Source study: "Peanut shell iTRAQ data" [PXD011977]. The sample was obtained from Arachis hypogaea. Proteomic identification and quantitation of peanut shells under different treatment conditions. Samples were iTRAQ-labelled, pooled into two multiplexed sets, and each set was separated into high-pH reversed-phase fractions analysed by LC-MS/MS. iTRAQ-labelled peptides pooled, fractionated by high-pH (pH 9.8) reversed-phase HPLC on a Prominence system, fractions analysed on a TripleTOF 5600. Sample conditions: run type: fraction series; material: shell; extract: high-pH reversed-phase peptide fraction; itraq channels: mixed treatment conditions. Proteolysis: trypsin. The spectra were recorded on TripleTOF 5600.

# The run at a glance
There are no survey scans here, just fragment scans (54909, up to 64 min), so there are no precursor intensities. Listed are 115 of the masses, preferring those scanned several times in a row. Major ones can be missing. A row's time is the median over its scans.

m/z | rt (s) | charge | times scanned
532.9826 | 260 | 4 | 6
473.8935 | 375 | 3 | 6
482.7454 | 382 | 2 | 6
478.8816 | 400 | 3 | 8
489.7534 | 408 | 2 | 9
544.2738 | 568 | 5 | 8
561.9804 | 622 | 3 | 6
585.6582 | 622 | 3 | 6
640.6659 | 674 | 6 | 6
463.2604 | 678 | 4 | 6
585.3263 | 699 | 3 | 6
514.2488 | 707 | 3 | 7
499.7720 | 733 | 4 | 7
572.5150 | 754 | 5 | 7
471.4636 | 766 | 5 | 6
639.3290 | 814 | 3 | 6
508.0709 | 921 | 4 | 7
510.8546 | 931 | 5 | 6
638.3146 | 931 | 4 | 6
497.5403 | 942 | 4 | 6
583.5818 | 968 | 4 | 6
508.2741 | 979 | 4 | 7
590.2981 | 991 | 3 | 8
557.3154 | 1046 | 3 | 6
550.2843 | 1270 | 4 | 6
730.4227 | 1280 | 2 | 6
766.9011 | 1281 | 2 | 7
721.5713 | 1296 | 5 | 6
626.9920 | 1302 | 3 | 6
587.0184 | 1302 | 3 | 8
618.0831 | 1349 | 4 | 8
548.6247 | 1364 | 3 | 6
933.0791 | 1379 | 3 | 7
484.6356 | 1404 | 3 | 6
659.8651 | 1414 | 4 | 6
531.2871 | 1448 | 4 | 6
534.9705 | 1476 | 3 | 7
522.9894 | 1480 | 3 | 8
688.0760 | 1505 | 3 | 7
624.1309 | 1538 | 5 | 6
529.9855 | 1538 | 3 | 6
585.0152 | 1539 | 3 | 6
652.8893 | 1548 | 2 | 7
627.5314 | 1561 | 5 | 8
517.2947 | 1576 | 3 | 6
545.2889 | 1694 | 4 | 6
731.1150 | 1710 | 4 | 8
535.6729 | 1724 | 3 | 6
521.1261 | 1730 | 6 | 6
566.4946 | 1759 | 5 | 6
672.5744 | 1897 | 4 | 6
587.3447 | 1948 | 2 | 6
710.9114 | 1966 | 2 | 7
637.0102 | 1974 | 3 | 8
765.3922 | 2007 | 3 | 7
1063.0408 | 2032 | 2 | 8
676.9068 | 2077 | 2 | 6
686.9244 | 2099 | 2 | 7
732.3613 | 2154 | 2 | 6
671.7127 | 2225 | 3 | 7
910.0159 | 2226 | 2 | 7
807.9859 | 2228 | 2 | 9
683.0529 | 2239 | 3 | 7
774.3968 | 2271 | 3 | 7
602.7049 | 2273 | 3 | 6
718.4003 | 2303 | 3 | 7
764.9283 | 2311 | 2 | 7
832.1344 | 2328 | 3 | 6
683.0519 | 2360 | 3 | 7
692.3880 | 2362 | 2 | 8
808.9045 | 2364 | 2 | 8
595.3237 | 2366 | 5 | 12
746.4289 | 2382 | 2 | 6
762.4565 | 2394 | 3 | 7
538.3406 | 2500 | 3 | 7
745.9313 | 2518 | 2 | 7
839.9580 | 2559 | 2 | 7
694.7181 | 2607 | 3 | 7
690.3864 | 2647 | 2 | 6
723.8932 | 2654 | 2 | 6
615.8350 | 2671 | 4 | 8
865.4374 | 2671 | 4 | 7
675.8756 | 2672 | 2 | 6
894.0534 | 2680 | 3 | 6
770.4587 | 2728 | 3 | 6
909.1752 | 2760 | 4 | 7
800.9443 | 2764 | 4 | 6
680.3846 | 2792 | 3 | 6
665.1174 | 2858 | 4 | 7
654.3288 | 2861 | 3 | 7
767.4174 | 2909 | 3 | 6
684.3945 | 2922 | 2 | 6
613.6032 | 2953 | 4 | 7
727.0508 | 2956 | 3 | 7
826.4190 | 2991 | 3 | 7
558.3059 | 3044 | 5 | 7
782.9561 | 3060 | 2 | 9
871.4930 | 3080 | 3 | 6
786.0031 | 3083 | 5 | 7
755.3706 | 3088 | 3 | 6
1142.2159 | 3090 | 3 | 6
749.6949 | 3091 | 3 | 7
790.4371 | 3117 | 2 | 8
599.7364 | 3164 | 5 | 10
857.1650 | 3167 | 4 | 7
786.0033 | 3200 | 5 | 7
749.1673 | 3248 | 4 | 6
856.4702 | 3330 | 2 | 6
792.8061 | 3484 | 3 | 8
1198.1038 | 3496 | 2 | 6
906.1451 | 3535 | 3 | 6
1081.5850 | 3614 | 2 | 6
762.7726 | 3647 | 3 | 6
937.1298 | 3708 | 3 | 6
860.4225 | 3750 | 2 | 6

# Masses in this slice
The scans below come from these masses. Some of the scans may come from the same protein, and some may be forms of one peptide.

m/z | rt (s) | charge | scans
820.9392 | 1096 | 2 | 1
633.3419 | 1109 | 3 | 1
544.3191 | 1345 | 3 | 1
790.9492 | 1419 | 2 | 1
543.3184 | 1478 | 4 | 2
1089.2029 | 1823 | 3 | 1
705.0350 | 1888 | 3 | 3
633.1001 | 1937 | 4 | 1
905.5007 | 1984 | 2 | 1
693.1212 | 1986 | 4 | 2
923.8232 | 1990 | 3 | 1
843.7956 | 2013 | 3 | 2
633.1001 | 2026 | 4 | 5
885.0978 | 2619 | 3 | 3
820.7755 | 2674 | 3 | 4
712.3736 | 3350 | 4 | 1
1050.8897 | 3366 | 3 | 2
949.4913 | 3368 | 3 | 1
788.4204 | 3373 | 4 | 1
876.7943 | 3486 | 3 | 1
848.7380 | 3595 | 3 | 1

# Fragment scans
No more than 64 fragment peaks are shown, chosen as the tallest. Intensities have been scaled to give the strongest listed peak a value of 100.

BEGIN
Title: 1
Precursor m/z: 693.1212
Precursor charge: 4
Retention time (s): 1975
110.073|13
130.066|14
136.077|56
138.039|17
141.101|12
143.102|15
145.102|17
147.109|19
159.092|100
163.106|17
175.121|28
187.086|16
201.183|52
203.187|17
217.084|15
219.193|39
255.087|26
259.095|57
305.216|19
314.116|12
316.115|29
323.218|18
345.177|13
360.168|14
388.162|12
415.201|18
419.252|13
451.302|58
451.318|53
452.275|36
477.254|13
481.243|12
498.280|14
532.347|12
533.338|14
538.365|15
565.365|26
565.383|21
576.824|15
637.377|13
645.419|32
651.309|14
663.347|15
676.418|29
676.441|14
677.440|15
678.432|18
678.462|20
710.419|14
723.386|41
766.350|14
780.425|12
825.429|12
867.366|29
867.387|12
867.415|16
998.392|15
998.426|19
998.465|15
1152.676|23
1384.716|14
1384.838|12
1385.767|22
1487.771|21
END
Match: (itraq8)-FLLTSTSEVYGDPLEHPQK(itraq8) - 0.90
Source protein: UDP-glucuronate decarboxylase (Ahy_B06g082082, A0A444YMX1)
Assigned peaks: 110.073: imm(H); 136.077: imm(Y); 451.318: y1; 452.275: b1; 565.365: b2; 676.441: y3; 678.462: b3; 1152.676: y7; 1487.771: y10

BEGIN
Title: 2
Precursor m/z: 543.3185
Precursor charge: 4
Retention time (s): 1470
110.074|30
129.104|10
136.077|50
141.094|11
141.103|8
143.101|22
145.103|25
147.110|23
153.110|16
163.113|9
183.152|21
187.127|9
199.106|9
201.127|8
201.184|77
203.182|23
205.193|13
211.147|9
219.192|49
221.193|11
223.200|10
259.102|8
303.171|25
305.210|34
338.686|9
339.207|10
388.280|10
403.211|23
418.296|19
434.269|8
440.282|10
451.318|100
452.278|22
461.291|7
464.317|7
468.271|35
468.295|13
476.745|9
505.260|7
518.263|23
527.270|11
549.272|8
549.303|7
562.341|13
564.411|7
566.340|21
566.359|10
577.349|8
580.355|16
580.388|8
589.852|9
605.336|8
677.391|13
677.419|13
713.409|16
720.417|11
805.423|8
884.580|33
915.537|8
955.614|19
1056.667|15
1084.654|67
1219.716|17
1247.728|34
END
Match: (itraq8)-FK(itraq8)AEYPIFDK(itraq8) - 0.99
Source protein: Glutathione peroxidase (Ahy_B03g064099, A0A444ZYV6)
Assigned peaks: 136.077: imm(Y); 305.210: cleaved tag; 451.318: y1; 452.278: b1; 566.340: y2; 713.409: y3; 720.417: b7-H2O++; 884.580: b2; 955.614: b3; 1056.667: a4; 1084.654: b4; 1219.716: a5; 1247.728: b5

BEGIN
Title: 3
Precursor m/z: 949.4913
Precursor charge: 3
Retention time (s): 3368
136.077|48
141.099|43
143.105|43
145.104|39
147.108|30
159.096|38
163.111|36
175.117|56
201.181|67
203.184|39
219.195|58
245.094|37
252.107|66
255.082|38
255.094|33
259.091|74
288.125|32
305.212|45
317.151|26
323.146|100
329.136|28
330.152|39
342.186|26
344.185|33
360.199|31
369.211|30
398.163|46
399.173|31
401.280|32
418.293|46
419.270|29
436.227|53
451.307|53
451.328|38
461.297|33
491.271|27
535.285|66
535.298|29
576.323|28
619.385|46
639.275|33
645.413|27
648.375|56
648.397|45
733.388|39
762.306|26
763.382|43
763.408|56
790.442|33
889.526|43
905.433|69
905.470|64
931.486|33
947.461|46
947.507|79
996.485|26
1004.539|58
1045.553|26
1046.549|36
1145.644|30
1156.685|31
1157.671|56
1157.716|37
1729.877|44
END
Match: NHAIVLPDANVDATLNALVAAGFGAAGQR - 0.90
Source protein: methylmalonate-semialdehyde dehydrogenase (CoA acylating) (Ahy_B03g063331, A0A444ZX37)
Assigned peaks: 175.117: y1; 252.107: b2; 323.146: b3; 342.186: y3-H2O; 360.199: y3; 398.163: internal-PDAN; 436.227: b4; 535.298: b5; 648.375: b6; 763.382: y8; 905.470: y10; 931.486: b9; 1004.539: y11; 1045.553: b10; 1729.877: b17

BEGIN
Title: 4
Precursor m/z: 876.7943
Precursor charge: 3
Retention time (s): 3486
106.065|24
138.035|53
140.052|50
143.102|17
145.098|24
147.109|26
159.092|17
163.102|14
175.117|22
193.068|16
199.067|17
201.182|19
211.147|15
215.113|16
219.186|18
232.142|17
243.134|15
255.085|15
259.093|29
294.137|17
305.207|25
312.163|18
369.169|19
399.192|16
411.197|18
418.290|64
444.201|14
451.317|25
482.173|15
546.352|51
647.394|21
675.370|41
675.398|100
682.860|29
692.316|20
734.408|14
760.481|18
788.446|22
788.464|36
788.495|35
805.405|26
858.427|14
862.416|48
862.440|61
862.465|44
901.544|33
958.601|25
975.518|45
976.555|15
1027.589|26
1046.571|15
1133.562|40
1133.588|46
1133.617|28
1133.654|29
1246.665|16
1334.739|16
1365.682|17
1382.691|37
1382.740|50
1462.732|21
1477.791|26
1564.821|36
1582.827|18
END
Match: none found

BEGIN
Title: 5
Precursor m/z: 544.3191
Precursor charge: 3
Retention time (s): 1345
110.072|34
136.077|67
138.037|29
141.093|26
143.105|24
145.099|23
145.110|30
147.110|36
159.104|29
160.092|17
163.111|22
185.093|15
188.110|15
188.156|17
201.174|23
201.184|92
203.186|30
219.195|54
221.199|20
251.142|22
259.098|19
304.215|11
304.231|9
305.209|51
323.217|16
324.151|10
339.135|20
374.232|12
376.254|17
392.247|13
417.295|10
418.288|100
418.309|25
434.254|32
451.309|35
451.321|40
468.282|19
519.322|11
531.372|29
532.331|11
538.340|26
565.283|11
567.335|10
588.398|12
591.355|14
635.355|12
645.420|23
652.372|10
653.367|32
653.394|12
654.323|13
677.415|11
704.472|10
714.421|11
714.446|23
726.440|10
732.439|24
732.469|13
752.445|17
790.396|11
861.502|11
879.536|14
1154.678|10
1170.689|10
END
Match: (itraq8)-LIGGSFVDSK(itraq8) - 0.99
Source protein: methylmalonate-semialdehyde dehydrogenase (CoA acylating) (Ahy_B03g063331, A0A444ZX37)
Assigned peaks: 305.209: cleaved tag; 418.288: b1; 451.321: y1; 531.372: b2; 538.340: y2; 588.398: b3; 635.355: y3-H2O; 645.420: b4; 653.367: y3; 714.446: b5-H2O; 732.469: b5; 752.445: y4; 861.502: b6-H2O; 879.536: b6

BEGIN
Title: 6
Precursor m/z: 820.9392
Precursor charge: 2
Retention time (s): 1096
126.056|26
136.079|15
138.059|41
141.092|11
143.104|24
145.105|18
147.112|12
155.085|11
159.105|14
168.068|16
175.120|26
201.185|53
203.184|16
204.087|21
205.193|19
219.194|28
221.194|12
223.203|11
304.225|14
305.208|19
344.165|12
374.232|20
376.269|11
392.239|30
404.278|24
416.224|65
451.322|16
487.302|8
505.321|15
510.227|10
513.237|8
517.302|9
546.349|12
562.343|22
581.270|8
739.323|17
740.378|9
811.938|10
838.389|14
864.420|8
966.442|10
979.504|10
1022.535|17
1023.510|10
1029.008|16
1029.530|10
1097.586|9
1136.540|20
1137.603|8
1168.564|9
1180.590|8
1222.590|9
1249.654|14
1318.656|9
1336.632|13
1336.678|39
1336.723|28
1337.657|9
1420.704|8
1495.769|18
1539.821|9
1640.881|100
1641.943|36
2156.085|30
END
Match: (itraq8)-SLGLQVSAAGYDR - 0.90
Source protein: dihydrolipoyl dehydrogenase (Ahy_A01g001063, A0A445ELZ8)
Assigned peaks: 175.120: y1; 305.208: cleaved tag; 392.239: b1; 487.302: b2-H2O; 505.321: b2; 510.227: y4; 562.343: b3; 581.270: y5; 739.323: y7; 811.938: precursor-H2O++; 838.389: y8; 966.442: y9; 1136.540: y11; 1249.654: y12

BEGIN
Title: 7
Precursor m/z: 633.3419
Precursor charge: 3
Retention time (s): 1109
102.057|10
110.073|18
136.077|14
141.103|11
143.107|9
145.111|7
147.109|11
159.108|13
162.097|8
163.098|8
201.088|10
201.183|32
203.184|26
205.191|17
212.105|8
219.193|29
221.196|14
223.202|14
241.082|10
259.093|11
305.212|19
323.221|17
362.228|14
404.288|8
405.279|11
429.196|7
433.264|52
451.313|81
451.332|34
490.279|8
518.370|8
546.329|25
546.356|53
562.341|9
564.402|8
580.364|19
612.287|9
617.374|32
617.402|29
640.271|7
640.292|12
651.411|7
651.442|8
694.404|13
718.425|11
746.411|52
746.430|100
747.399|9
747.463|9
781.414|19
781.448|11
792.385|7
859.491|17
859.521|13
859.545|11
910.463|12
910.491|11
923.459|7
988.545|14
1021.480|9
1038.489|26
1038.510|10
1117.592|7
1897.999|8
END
Match: (itraq8)-GALAELEESNEK(itraq8) - 0.99
Source protein: EF-hand domain-containing protein (Ahy_A07g034718, A0A445CCI8)
Assigned peaks: 305.212: cleaved tag; 362.228: b1; 405.279: a2; 433.264: b2; 451.313: y1; 518.370: a3; 546.356: b3; 562.341: y2-H2O; 580.364: y2; 617.402: b4; 694.404: y3; 746.430: b5; 781.448: y4; 859.521: b6; 910.491: y5; 988.545: b7; 1117.592: b8

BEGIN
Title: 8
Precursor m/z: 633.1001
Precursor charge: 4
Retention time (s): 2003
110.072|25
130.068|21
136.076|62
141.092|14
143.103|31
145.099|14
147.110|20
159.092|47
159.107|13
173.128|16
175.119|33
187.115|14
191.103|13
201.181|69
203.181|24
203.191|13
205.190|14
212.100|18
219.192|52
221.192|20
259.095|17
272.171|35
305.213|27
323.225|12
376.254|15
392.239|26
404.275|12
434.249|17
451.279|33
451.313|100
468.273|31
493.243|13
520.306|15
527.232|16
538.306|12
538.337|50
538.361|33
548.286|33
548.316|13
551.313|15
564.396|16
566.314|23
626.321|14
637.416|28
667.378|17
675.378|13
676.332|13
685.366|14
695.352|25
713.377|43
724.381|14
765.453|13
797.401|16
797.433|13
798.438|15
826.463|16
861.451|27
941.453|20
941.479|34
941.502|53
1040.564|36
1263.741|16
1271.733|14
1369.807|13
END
Match: (itraq8)-SSSFIDVINPATQEVVSK(itraq8) - 0.90
Source protein: methylmalonate-semialdehyde dehydrogenase (CoA acylating) (Ahy_B03g063331, A0A444ZX37)
Assigned peaks: 305.213: cleaved tag; 392.239: b1; 451.279: a2; 451.313: y1; 538.306: a3; 566.314: b3; 637.416: y3; 713.377: b4; 826.463: b5; 941.479: b6; 1040.564: b7

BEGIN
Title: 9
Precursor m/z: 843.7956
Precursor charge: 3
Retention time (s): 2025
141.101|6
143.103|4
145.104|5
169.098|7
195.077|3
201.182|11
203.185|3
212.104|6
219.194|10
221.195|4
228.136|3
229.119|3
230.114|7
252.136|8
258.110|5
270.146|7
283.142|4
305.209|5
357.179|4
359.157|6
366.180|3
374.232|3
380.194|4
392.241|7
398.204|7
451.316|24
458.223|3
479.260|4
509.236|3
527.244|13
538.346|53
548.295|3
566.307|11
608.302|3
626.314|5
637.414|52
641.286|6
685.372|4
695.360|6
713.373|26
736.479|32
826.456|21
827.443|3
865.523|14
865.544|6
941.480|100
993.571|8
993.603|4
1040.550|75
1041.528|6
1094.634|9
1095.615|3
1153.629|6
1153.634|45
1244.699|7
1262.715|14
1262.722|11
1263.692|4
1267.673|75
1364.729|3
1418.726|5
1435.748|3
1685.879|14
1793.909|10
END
The same neutral mass as scan 8, at another charge and at about the same time. Shared peaks include scan 8's b1, b3, b4, b5, b6, b7, y1 and y3.
Match: (itraq8)-SSSFIDVINPATQEVVSK(itraq8) - 0.99
Source protein: methylmalonate-semialdehyde dehydrogenase (CoA acylating) (Ahy_B03g063331, A0A444ZX37)
Assigned peaks: 229.119: internal-ID; 230.114: internal-TQ; 305.209: cleaved tag; 359.157: internal-TQE; 392.241: b1; 451.316: y1; 458.223: internal-TQEV; 527.244: internal-PATQE; 538.346: y2; 548.295: b3-H2O; 566.307: b3; 626.314: internal-PATQEV; 637.414: y3; 695.360: b4-H2O; 713.373: b4; 736.479: y4; 826.456: b5; 865.523: y5; 941.480: b6; 1040.550: b7; 1094.634: y7; 1153.634: b8; 1244.699: y9-H2O; 1262.722: y9; 1267.673: b9; 1364.729: b10; 1418.726: b11-NH3; 1793.909: b14

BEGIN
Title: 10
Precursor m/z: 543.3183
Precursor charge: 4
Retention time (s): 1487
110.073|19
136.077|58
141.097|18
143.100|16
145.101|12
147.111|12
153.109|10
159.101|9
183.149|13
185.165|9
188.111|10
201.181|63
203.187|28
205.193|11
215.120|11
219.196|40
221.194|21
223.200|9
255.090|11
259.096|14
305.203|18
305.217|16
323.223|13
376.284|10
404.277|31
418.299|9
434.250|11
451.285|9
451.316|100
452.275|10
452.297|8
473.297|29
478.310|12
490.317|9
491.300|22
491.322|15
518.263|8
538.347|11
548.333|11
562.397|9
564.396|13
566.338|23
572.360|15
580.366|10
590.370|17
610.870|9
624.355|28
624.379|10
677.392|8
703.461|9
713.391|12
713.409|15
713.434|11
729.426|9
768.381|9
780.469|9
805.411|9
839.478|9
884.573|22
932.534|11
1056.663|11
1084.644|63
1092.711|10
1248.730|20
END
Same precursor as scan 2 and at about the same time. The peaks in common include scan 2's b1, b2, b4, y1, y2 and y3.
Match: (itraq8)-FK(itraq8)AEYPIFDK(itraq8) - 0.99
Source protein: Glutathione peroxidase (Ahy_B03g064099, A0A444ZYV6)
Assigned peaks: 136.077: imm(Y); 451.316: y1; 452.275: b1; 478.310: b3++; 548.333: y2-H2O; 566.338: y2; 624.355: b5++; 713.409: y3; 729.426: b7++; 884.573: b2; 1084.644: b4

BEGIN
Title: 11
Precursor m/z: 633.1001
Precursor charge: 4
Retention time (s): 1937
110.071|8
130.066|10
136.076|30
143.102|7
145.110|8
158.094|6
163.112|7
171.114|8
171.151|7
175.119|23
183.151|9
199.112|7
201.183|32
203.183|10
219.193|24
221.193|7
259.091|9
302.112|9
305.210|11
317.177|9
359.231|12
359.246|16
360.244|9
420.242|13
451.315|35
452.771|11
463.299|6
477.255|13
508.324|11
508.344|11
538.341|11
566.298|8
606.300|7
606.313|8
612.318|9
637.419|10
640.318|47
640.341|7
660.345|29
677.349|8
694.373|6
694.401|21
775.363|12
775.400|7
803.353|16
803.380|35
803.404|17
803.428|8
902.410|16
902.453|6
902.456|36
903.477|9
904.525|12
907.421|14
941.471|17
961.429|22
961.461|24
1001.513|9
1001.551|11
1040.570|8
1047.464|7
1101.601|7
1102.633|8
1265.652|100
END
Same precursor as scan 8. Recurring here: scan 8's b6, b7, y1 and y3.
Match: (itraq8)-SSSFIDVINPATQEVVSK(itraq8) - 0.90
Source protein: methylmalonate-semialdehyde dehydrogenase (CoA acylating) (Ahy_B03g063331, A0A444ZX37)
Assigned peaks: 305.210: cleaved tag; 451.315: y1; 538.341: y2; 566.298: b3; 637.419: y3; 941.471: b6; 1040.570: b7
Likely interfering peptide: (itraq8)-DGYYVVVGGITPTPLGEGK(itraq8)/4 at m/z 633.35, with 477.255: b2; 640.318: b3; 803.380: b4; 904.525: y6; 1001.513: b6; 1102.633: y8

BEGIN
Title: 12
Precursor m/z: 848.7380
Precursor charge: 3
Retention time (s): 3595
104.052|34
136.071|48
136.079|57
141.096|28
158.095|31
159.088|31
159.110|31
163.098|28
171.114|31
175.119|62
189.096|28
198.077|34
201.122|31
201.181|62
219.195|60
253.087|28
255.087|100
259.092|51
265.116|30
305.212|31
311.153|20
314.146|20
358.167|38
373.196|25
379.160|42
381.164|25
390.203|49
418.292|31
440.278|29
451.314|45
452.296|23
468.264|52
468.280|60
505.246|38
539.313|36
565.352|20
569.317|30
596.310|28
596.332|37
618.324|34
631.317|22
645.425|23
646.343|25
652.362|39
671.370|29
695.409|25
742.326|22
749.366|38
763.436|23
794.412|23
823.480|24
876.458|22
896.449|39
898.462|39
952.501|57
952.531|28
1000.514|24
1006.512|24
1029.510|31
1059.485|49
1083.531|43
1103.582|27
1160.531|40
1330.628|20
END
Match: (itraq8)-YAGVQEMMGLTYFMLDQSR - 0.99
Source protein: Uncharacterized protein (Ahy_B10g105865, A0A444X945)
Assigned peaks: 104.052: imm(M); 158.095: y1-NH3; 175.119: y1; 305.212: cleaved tag; 390.203: y3; 440.278: a1; 468.280: b1; 505.246: y4; 539.313: b2; 596.332: b3; 618.324: y5; 695.409: b4; 749.366: y6; 952.501: b6; 1059.485: y8; 1083.531: b7; 1160.531: y9; 1330.628: y11

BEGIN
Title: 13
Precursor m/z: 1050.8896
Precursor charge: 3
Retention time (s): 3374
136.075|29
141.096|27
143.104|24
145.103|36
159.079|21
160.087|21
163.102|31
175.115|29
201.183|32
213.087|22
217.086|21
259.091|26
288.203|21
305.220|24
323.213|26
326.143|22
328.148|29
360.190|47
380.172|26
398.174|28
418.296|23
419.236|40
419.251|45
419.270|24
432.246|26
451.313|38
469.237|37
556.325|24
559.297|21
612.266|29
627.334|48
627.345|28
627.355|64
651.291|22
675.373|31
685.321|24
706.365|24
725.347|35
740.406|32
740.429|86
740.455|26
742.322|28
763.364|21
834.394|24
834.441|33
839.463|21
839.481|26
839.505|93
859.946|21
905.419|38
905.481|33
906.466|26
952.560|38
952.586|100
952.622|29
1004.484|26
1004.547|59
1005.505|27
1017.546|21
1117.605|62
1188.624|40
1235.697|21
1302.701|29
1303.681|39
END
Against scan 3, this peptide measures about 304.19 Da heavier. Shared peaks include that scan's y1 and y11. Moved by the same mass: scan 3's b3 to 627.355, b4 to 740.429, b5 to 839.505, b6 to 952.586, b9 to 1235.697.
Match: (itraq8)-NHAIVLPDANVDATLNALVAAGFGAAGQR - 0.99
Source protein: methylmalonate-semialdehyde dehydrogenase (CoA acylating) (Ahy_B03g063331, A0A444ZX37)
Assigned peaks: 175.115: y1; 419.251: b1; 556.325: b2; 559.297: y6; 612.266: internal-PDANVD; 627.355: b3; 675.373: b10++; 706.365: y7; 740.429: b4; 839.505: b5; 859.946: b14-NH3++; 952.586: b6; 1004.547: y11; 1017.546: b17++; 1117.605: y12; 1235.697: b9; 1302.701: y14

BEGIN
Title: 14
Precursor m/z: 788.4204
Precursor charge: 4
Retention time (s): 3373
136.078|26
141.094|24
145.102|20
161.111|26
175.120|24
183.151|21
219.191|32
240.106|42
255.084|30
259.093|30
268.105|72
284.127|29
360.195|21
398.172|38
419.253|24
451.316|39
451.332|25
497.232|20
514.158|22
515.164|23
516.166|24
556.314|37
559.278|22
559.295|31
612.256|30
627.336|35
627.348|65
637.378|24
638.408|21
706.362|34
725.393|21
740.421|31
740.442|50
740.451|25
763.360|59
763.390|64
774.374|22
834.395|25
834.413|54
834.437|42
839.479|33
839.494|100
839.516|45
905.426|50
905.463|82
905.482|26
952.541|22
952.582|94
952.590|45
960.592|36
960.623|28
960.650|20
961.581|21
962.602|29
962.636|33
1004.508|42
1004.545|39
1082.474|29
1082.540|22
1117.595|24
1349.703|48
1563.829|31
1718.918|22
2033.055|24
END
The same neutral mass as scan 13, at another charge and at about the same time. Recurring here: scan 13's b4, b5, b6, y1, y6, y7, y11 and y12.
Match: (itraq8)-NHAIVLPDANVDATLNALVAAGFGAAGQR - 0.99
Source protein: methylmalonate-semialdehyde dehydrogenase (CoA acylating) (Ahy_B03g063331, A0A444ZX37)
Assigned peaks: 175.120: y1; 360.195: y3; 419.253: b1; 497.232: internal-PDANV; 556.314: b2; 559.295: y6; 627.348: b3; 706.362: y7; 740.442: b4; 763.390: y8; 834.413: y9; 839.494: b5; 905.463: y10; 952.590: b6; 1004.545: y11; 1117.595: y12; 1563.829: b12; 1718.918: b14-NH3

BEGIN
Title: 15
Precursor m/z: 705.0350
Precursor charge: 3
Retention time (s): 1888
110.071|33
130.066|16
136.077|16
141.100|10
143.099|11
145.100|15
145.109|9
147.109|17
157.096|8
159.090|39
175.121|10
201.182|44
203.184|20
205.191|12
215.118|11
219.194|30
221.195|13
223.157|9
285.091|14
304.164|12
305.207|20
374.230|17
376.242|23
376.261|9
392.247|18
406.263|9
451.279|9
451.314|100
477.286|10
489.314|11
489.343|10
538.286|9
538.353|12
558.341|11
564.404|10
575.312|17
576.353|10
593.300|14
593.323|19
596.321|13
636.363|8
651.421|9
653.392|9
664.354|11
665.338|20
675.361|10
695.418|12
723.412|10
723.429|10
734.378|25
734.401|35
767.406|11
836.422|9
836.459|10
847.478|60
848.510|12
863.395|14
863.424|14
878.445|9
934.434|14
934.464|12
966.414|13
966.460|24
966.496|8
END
Match: (itraq8)-AISFVGSNVAGMHIYSR - 0.90
Source protein: methylmalonate-semialdehyde dehydrogenase (CoA acylating) (Ahy_B03g063331, A0A444ZX37)
Assigned peaks: 110.071: imm(H); 136.077: imm(Y); 175.121: y1; 376.242: b1; 489.343: b2; 675.361: y5; 723.429: b4; 836.459: b14-NH3++; 863.424: y7; 934.464: y8

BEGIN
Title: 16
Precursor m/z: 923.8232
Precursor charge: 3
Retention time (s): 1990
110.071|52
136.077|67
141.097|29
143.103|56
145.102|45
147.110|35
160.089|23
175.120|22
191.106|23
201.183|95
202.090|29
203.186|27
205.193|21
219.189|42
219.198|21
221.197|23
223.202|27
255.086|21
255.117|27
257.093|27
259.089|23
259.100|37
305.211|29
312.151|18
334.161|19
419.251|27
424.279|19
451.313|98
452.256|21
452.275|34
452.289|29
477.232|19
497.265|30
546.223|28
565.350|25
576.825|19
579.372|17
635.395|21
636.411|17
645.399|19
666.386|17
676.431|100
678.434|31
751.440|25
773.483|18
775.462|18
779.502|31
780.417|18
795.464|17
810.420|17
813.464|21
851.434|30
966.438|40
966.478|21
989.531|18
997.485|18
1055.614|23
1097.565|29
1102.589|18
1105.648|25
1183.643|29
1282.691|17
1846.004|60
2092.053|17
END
Same neutral mass as scan 1, at another charge and at about the same time. The peaks in common include scan 1's b1, y1 and y3.
Match: (itraq8)-FLLTSTSEVYGDPLEHPQK(itraq8) - 0.90
Source protein: UDP-glucuronate decarboxylase (Ahy_B06g082082, A0A444YMX1)
Assigned peaks: 110.071: imm(H); 136.077: imm(Y); 305.211: cleaved tag; 424.279: a1; 451.313: y1; 452.275: b1; 579.372: y2; 676.431: y3; 779.502: b4; 1055.614: y6; 1183.643: b8; 2092.053: y16

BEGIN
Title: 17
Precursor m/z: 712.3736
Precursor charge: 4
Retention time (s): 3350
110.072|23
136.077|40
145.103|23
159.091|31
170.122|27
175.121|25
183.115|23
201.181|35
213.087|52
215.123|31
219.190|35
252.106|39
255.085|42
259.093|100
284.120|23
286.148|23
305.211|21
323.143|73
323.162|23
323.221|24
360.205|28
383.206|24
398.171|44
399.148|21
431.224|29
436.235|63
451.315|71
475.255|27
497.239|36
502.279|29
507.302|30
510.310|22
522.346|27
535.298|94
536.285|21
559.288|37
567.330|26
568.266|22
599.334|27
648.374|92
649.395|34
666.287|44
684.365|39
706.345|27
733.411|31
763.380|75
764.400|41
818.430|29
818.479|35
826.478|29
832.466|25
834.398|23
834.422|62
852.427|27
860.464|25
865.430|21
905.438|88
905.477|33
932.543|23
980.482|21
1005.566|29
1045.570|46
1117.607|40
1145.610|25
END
The same neutral mass as scan 3, in a different charge state and at about the same time. Recurring here: scan 3's b3, b4, b5, b6, y1, y3, y8 and y10.
Match: NHAIVLPDANVDATLNALVAAGFGAAGQR - 0.99
Source protein: methylmalonate-semialdehyde dehydrogenase (CoA acylating) (Ahy_B03g063331, A0A444ZX37)
Assigned peaks: 110.072: imm(H); 175.121: y1; 252.106: b2; 286.148: y2-NH3; 323.143: b3; 360.205: y3; 436.235: b4; 502.279: y5; 507.302: a5; 535.298: b5; 559.288: y6; 648.374: b6; 763.380: y8; 764.400: b15-NH3++; 832.466: a8; 834.422: y9; 860.464: b8; 865.430: b17++; 905.477: y10; 1117.607: y12

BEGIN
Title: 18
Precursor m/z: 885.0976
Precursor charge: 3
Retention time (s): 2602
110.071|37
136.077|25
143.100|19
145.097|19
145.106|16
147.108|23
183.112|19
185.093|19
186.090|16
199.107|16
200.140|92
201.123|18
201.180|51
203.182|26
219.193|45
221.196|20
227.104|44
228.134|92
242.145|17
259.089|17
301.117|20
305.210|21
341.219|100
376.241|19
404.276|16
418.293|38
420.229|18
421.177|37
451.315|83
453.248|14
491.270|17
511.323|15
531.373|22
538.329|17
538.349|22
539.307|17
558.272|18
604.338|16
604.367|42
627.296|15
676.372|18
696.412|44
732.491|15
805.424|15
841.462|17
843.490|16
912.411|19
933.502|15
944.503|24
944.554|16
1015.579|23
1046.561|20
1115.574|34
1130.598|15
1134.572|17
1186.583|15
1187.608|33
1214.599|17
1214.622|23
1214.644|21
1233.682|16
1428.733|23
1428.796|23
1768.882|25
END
Match: (itraq8)-AYHEQLSVPEITNAVFEPSSM - 0.80; alternatively other - 0.20
Source protein: a variant or close relative of Tubulin alpha chain (Ahy_A07g033303, A0A445BU13), if the peptide is right
Assigned peaks: 110.071: imm(H); 136.077: imm(Y); 421.177: y4; 511.323: a2; 539.307: b2; 676.372: b3; 805.424: b4; 1046.561: b6; 1115.574: b7-H2O; 1214.644: b8-H2O

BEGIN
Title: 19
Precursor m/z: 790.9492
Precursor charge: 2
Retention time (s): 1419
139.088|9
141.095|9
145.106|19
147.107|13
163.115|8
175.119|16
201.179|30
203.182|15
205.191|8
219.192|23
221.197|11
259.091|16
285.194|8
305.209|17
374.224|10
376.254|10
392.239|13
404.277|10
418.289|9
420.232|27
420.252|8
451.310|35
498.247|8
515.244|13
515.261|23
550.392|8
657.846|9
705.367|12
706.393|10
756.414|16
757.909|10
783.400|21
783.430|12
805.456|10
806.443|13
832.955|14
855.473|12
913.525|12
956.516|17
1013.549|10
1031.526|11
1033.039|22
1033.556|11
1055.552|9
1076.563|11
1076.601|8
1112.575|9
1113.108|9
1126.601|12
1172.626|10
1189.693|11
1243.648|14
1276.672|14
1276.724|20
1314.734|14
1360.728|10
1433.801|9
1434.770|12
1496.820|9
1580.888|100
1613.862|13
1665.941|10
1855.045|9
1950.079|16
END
Match: (itraq8)-SIYDFTVK(itraq8) - 0.90
Source protein: Glutathione peroxidase (Ahy_B03g062450, A0A444ZUB3)
Assigned peaks: 392.239: b1; 451.310: y1; 550.392: y2; 783.430: b4; 913.525: y5; 1031.526: b6; 1076.601: y6; 1112.575: b7-H2O; 1189.693: y7

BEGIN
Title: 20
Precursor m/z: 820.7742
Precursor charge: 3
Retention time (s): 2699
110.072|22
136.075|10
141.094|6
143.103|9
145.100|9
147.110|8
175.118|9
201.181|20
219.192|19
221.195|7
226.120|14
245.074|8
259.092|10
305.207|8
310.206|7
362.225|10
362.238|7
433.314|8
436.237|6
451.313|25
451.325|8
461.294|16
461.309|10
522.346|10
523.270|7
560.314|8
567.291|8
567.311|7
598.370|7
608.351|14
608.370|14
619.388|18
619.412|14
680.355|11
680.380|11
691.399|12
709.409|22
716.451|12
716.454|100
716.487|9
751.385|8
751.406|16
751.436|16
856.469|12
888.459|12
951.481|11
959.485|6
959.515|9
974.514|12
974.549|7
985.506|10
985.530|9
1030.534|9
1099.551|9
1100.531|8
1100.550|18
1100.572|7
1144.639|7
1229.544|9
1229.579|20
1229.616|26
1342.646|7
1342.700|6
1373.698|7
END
Match: (itraq8)-MMLAHAASAQGISVVEQVTGR - 0.90
Source protein: dihydrolipoyl dehydrogenase (Ahy_A01g001063, A0A445ELZ8)
Assigned peaks: 110.072: imm(H); 175.118: y1; 560.314: y5; 567.291: b2; 680.380: b3; 751.406: b4; 888.459: b5; 959.515: b6; 974.514: y9; 1030.534: b7; 1099.551: b8-H2O; 1144.639: y11; 1373.698: b11
Likely interfering peptide: (itraq8)-GVFTFEDEITSTLPPAK(itraq8)/3 at m/z 820.78, with 608.370: b3; 716.454: y4; 985.530: b6; 1100.550: b7

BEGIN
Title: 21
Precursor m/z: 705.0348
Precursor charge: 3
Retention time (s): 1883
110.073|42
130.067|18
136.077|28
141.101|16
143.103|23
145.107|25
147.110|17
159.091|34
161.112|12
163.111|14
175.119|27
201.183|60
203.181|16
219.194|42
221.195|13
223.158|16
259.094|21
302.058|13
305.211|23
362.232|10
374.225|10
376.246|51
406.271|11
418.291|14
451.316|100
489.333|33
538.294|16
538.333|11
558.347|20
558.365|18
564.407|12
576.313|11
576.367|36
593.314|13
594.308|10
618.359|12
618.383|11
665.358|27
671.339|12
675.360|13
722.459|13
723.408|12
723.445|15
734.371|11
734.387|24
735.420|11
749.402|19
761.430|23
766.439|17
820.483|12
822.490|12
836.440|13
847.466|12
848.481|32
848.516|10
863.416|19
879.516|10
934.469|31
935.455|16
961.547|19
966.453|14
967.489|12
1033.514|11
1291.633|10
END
The same precursor as scan 15 and at about the same time. Recurring here: that scan's b1, b2, b4, y1, y5, y7 and y8.
Match: (itraq8)-AISFVGSNVAGMHIYSR - 0.99
Source protein: methylmalonate-semialdehyde dehydrogenase (CoA acylating) (Ahy_B03g063331, A0A444ZX37)
Assigned peaks: 110.073: imm(H); 136.077: imm(Y); 175.119: y1; 305.211: cleaved tag; 376.246: b1; 489.333: b2; 538.294: y4; 558.347: b3-H2O; 576.367: b3; 675.360: y5; 723.445: b4; 822.490: b5; 836.440: b14-NH3++; 863.416: y7; 879.516: b6; 934.469: y8; 1033.514: y9; 1291.633: y12

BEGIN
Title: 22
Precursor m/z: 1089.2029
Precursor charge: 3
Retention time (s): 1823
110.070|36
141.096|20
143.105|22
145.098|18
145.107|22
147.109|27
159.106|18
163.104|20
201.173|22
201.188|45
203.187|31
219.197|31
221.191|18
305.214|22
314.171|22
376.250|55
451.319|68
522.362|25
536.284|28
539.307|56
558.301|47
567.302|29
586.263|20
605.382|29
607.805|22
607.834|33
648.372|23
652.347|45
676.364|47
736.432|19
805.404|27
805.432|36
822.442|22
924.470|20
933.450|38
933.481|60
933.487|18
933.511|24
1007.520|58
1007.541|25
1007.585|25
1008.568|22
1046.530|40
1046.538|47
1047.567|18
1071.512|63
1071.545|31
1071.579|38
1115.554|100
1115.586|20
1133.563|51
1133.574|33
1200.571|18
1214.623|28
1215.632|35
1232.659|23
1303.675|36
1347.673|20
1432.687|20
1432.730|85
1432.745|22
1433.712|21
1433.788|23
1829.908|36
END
Match: (itraq8)-AYHEQLSVAEITNSAFEPSSMM(ox)AK(itraq8) - 0.55; alternatively (itraq8)-AYHEQLSVAEITNSAFEPSSM(ox)MAK(itraq8) - 0.45
The peaks do not settle the modification site.
Source protein: Tubulin alpha chain (Ahy_A07g033303, A0A445BU13)
Assigned peaks (first sequence): 110.070: imm(H); 314.171: internal-AEI; 376.250: b1; 451.319: y1; 522.362: y2; 536.284: y7++; 539.307: b2; 558.301: b7-H2O++; 567.302: b7++; 607.834: b8-H2O++; 648.372: a3; 652.347: b9++; 676.364: b3; 736.432: y4-CH4SO; 805.404: b4; 924.470: b14++; 933.481: b5; 1007.541: y7-CH4SO; 1046.538: b6; 1071.545: y7; 1115.586: b7-H2O; 1133.574: b7; 1200.571: y8; 1214.623: b8-H2O; 1215.632: b8-NH3; 1232.659: b8; 1303.675: b9; 1347.673: y9; 1432.730: b10; 1829.908: b14-H2O

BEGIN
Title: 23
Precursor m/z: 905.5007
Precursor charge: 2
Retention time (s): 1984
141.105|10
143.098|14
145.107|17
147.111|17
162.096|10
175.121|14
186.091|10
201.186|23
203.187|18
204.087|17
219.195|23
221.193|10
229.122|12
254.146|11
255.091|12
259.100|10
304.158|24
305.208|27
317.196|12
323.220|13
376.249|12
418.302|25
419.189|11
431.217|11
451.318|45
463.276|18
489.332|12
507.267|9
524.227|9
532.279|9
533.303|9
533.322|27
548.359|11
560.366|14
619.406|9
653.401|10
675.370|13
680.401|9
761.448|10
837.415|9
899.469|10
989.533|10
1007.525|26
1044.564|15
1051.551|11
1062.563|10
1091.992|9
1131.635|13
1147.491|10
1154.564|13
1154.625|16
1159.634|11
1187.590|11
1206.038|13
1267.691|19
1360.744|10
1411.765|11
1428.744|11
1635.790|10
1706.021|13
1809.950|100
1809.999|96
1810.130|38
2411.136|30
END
Match: (itraq8)-ALAENEGEGLAK(itraq8) - 0.90
Source protein: dihydrolipoyl dehydrogenase (Ahy_A01g001063, A0A445ELZ8)
Assigned peaks: 376.249: b1; 451.318: y1; 489.332: b2; 560.366: b3; 989.533: b7; 1809.999: precursor

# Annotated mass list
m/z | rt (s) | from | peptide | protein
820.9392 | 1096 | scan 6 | (itraq8)-SLGLQVSAAGYDR | dihydrolipoyl dehydrogenase (A0A445ELZ8)
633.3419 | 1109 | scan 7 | (itraq8)-GALAELEESNEK(itraq8) | EF-hand domain-containing protein (A0A445CCI8)
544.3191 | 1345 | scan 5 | (itraq8)-LIGGSFVDSK(itraq8) | methylmalonate-semialdehyde dehydrogenase (CoA acylating) (A0A444ZX37)
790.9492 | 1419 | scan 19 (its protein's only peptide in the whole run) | (itraq8)-SIYDFTVK(itraq8) | Glutathione peroxidase (A0A444ZUB3) (rests on one peptide)
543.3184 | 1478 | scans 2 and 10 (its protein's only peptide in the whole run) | (itraq8)-FK(itraq8)AEYPIFDK(itraq8) | Glutathione peroxidase (A0A444ZYV6) (rests on one peptide)
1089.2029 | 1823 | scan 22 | (itraq8)-AYHEQLSVAEITNSAFEPSSMM(ox)AK(itraq8) (site uncertain) | Tubulin alpha chain (A0A445BU13)
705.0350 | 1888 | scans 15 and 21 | (itraq8)-AISFVGSNVAGMHIYSR | methylmalonate-semialdehyde dehydrogenase (CoA acylating) (A0A444ZX37)
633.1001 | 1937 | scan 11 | (itraq8)-SSSFIDVINPATQEVVSK(itraq8) | methylmalonate-semialdehyde dehydrogenase (CoA acylating) (A0A444ZX37)
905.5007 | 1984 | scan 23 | (itraq8)-ALAENEGEGLAK(itraq8) | dihydrolipoyl dehydrogenase (A0A445ELZ8)
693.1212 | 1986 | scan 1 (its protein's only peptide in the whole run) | (itraq8)-FLLTSTSEVYGDPLEHPQK(itraq8) | UDP-glucuronate decarboxylase (A0A444YMX1) (rests on one peptide)
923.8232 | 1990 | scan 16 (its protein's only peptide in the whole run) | (itraq8)-FLLTSTSEVYGDPLEHPQK(itraq8) | UDP-glucuronate decarboxylase (A0A444YMX1) (rests on one peptide)
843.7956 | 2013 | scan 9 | (itraq8)-SSSFIDVINPATQEVVSK(itraq8) | methylmalonate-semialdehyde dehydrogenase (CoA acylating) (A0A444ZX37)
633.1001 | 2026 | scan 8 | (itraq8)-SSSFIDVINPATQEVVSK(itraq8) | methylmalonate-semialdehyde dehydrogenase (CoA acylating) (A0A444ZX37)
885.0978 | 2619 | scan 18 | (itraq8)-AYHEQLSVPEITNAVFEPSSM (uncertain) | a variant or close relative of Tubulin alpha chain (A0A445BU13), if the peptide is right
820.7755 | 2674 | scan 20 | (itraq8)-MMLAHAASAQGISVVEQVTGR | dihydrolipoyl dehydrogenase (A0A445ELZ8)
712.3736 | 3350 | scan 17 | NHAIVLPDANVDATLNALVAAGFGAAGQR | methylmalonate-semialdehyde dehydrogenase (CoA acylating) (A0A444ZX37)
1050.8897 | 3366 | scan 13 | (itraq8)-NHAIVLPDANVDATLNALVAAGFGAAGQR | methylmalonate-semialdehyde dehydrogenase (CoA acylating) (A0A444ZX37)
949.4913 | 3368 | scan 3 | NHAIVLPDANVDATLNALVAAGFGAAGQR | methylmalonate-semialdehyde dehydrogenase (CoA acylating) (A0A444ZX37)
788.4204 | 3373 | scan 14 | (itraq8)-NHAIVLPDANVDATLNALVAAGFGAAGQR | methylmalonate-semialdehyde dehydrogenase (CoA acylating) (A0A444ZX37)
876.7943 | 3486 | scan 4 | unassigned | -
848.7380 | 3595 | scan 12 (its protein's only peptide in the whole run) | (itraq8)-YAGVQEMMGLTYFMLDQSR | Uncharacterized protein (A0A444X945) (rests on one peptide)

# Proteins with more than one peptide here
- Scans 3, 5, 8, 9, 11, 13, 14, 15, 17 and 21: 4 peptides of methylmalonate-semialdehyde dehydrogenase (CoA acylating) (Ahy_B03g063331, A0A444ZX37). These scans cover residues 46-73, 259-275 and 291-319 of its 539 residues.
- Scans 6, 20 and 23: 3 peptides of dihydrolipoyl dehydrogenase (Ahy_A01g001063, A0A445ELZ8). These scans cover residues 150-162, 406-426 and 479-490 of its 617 residues.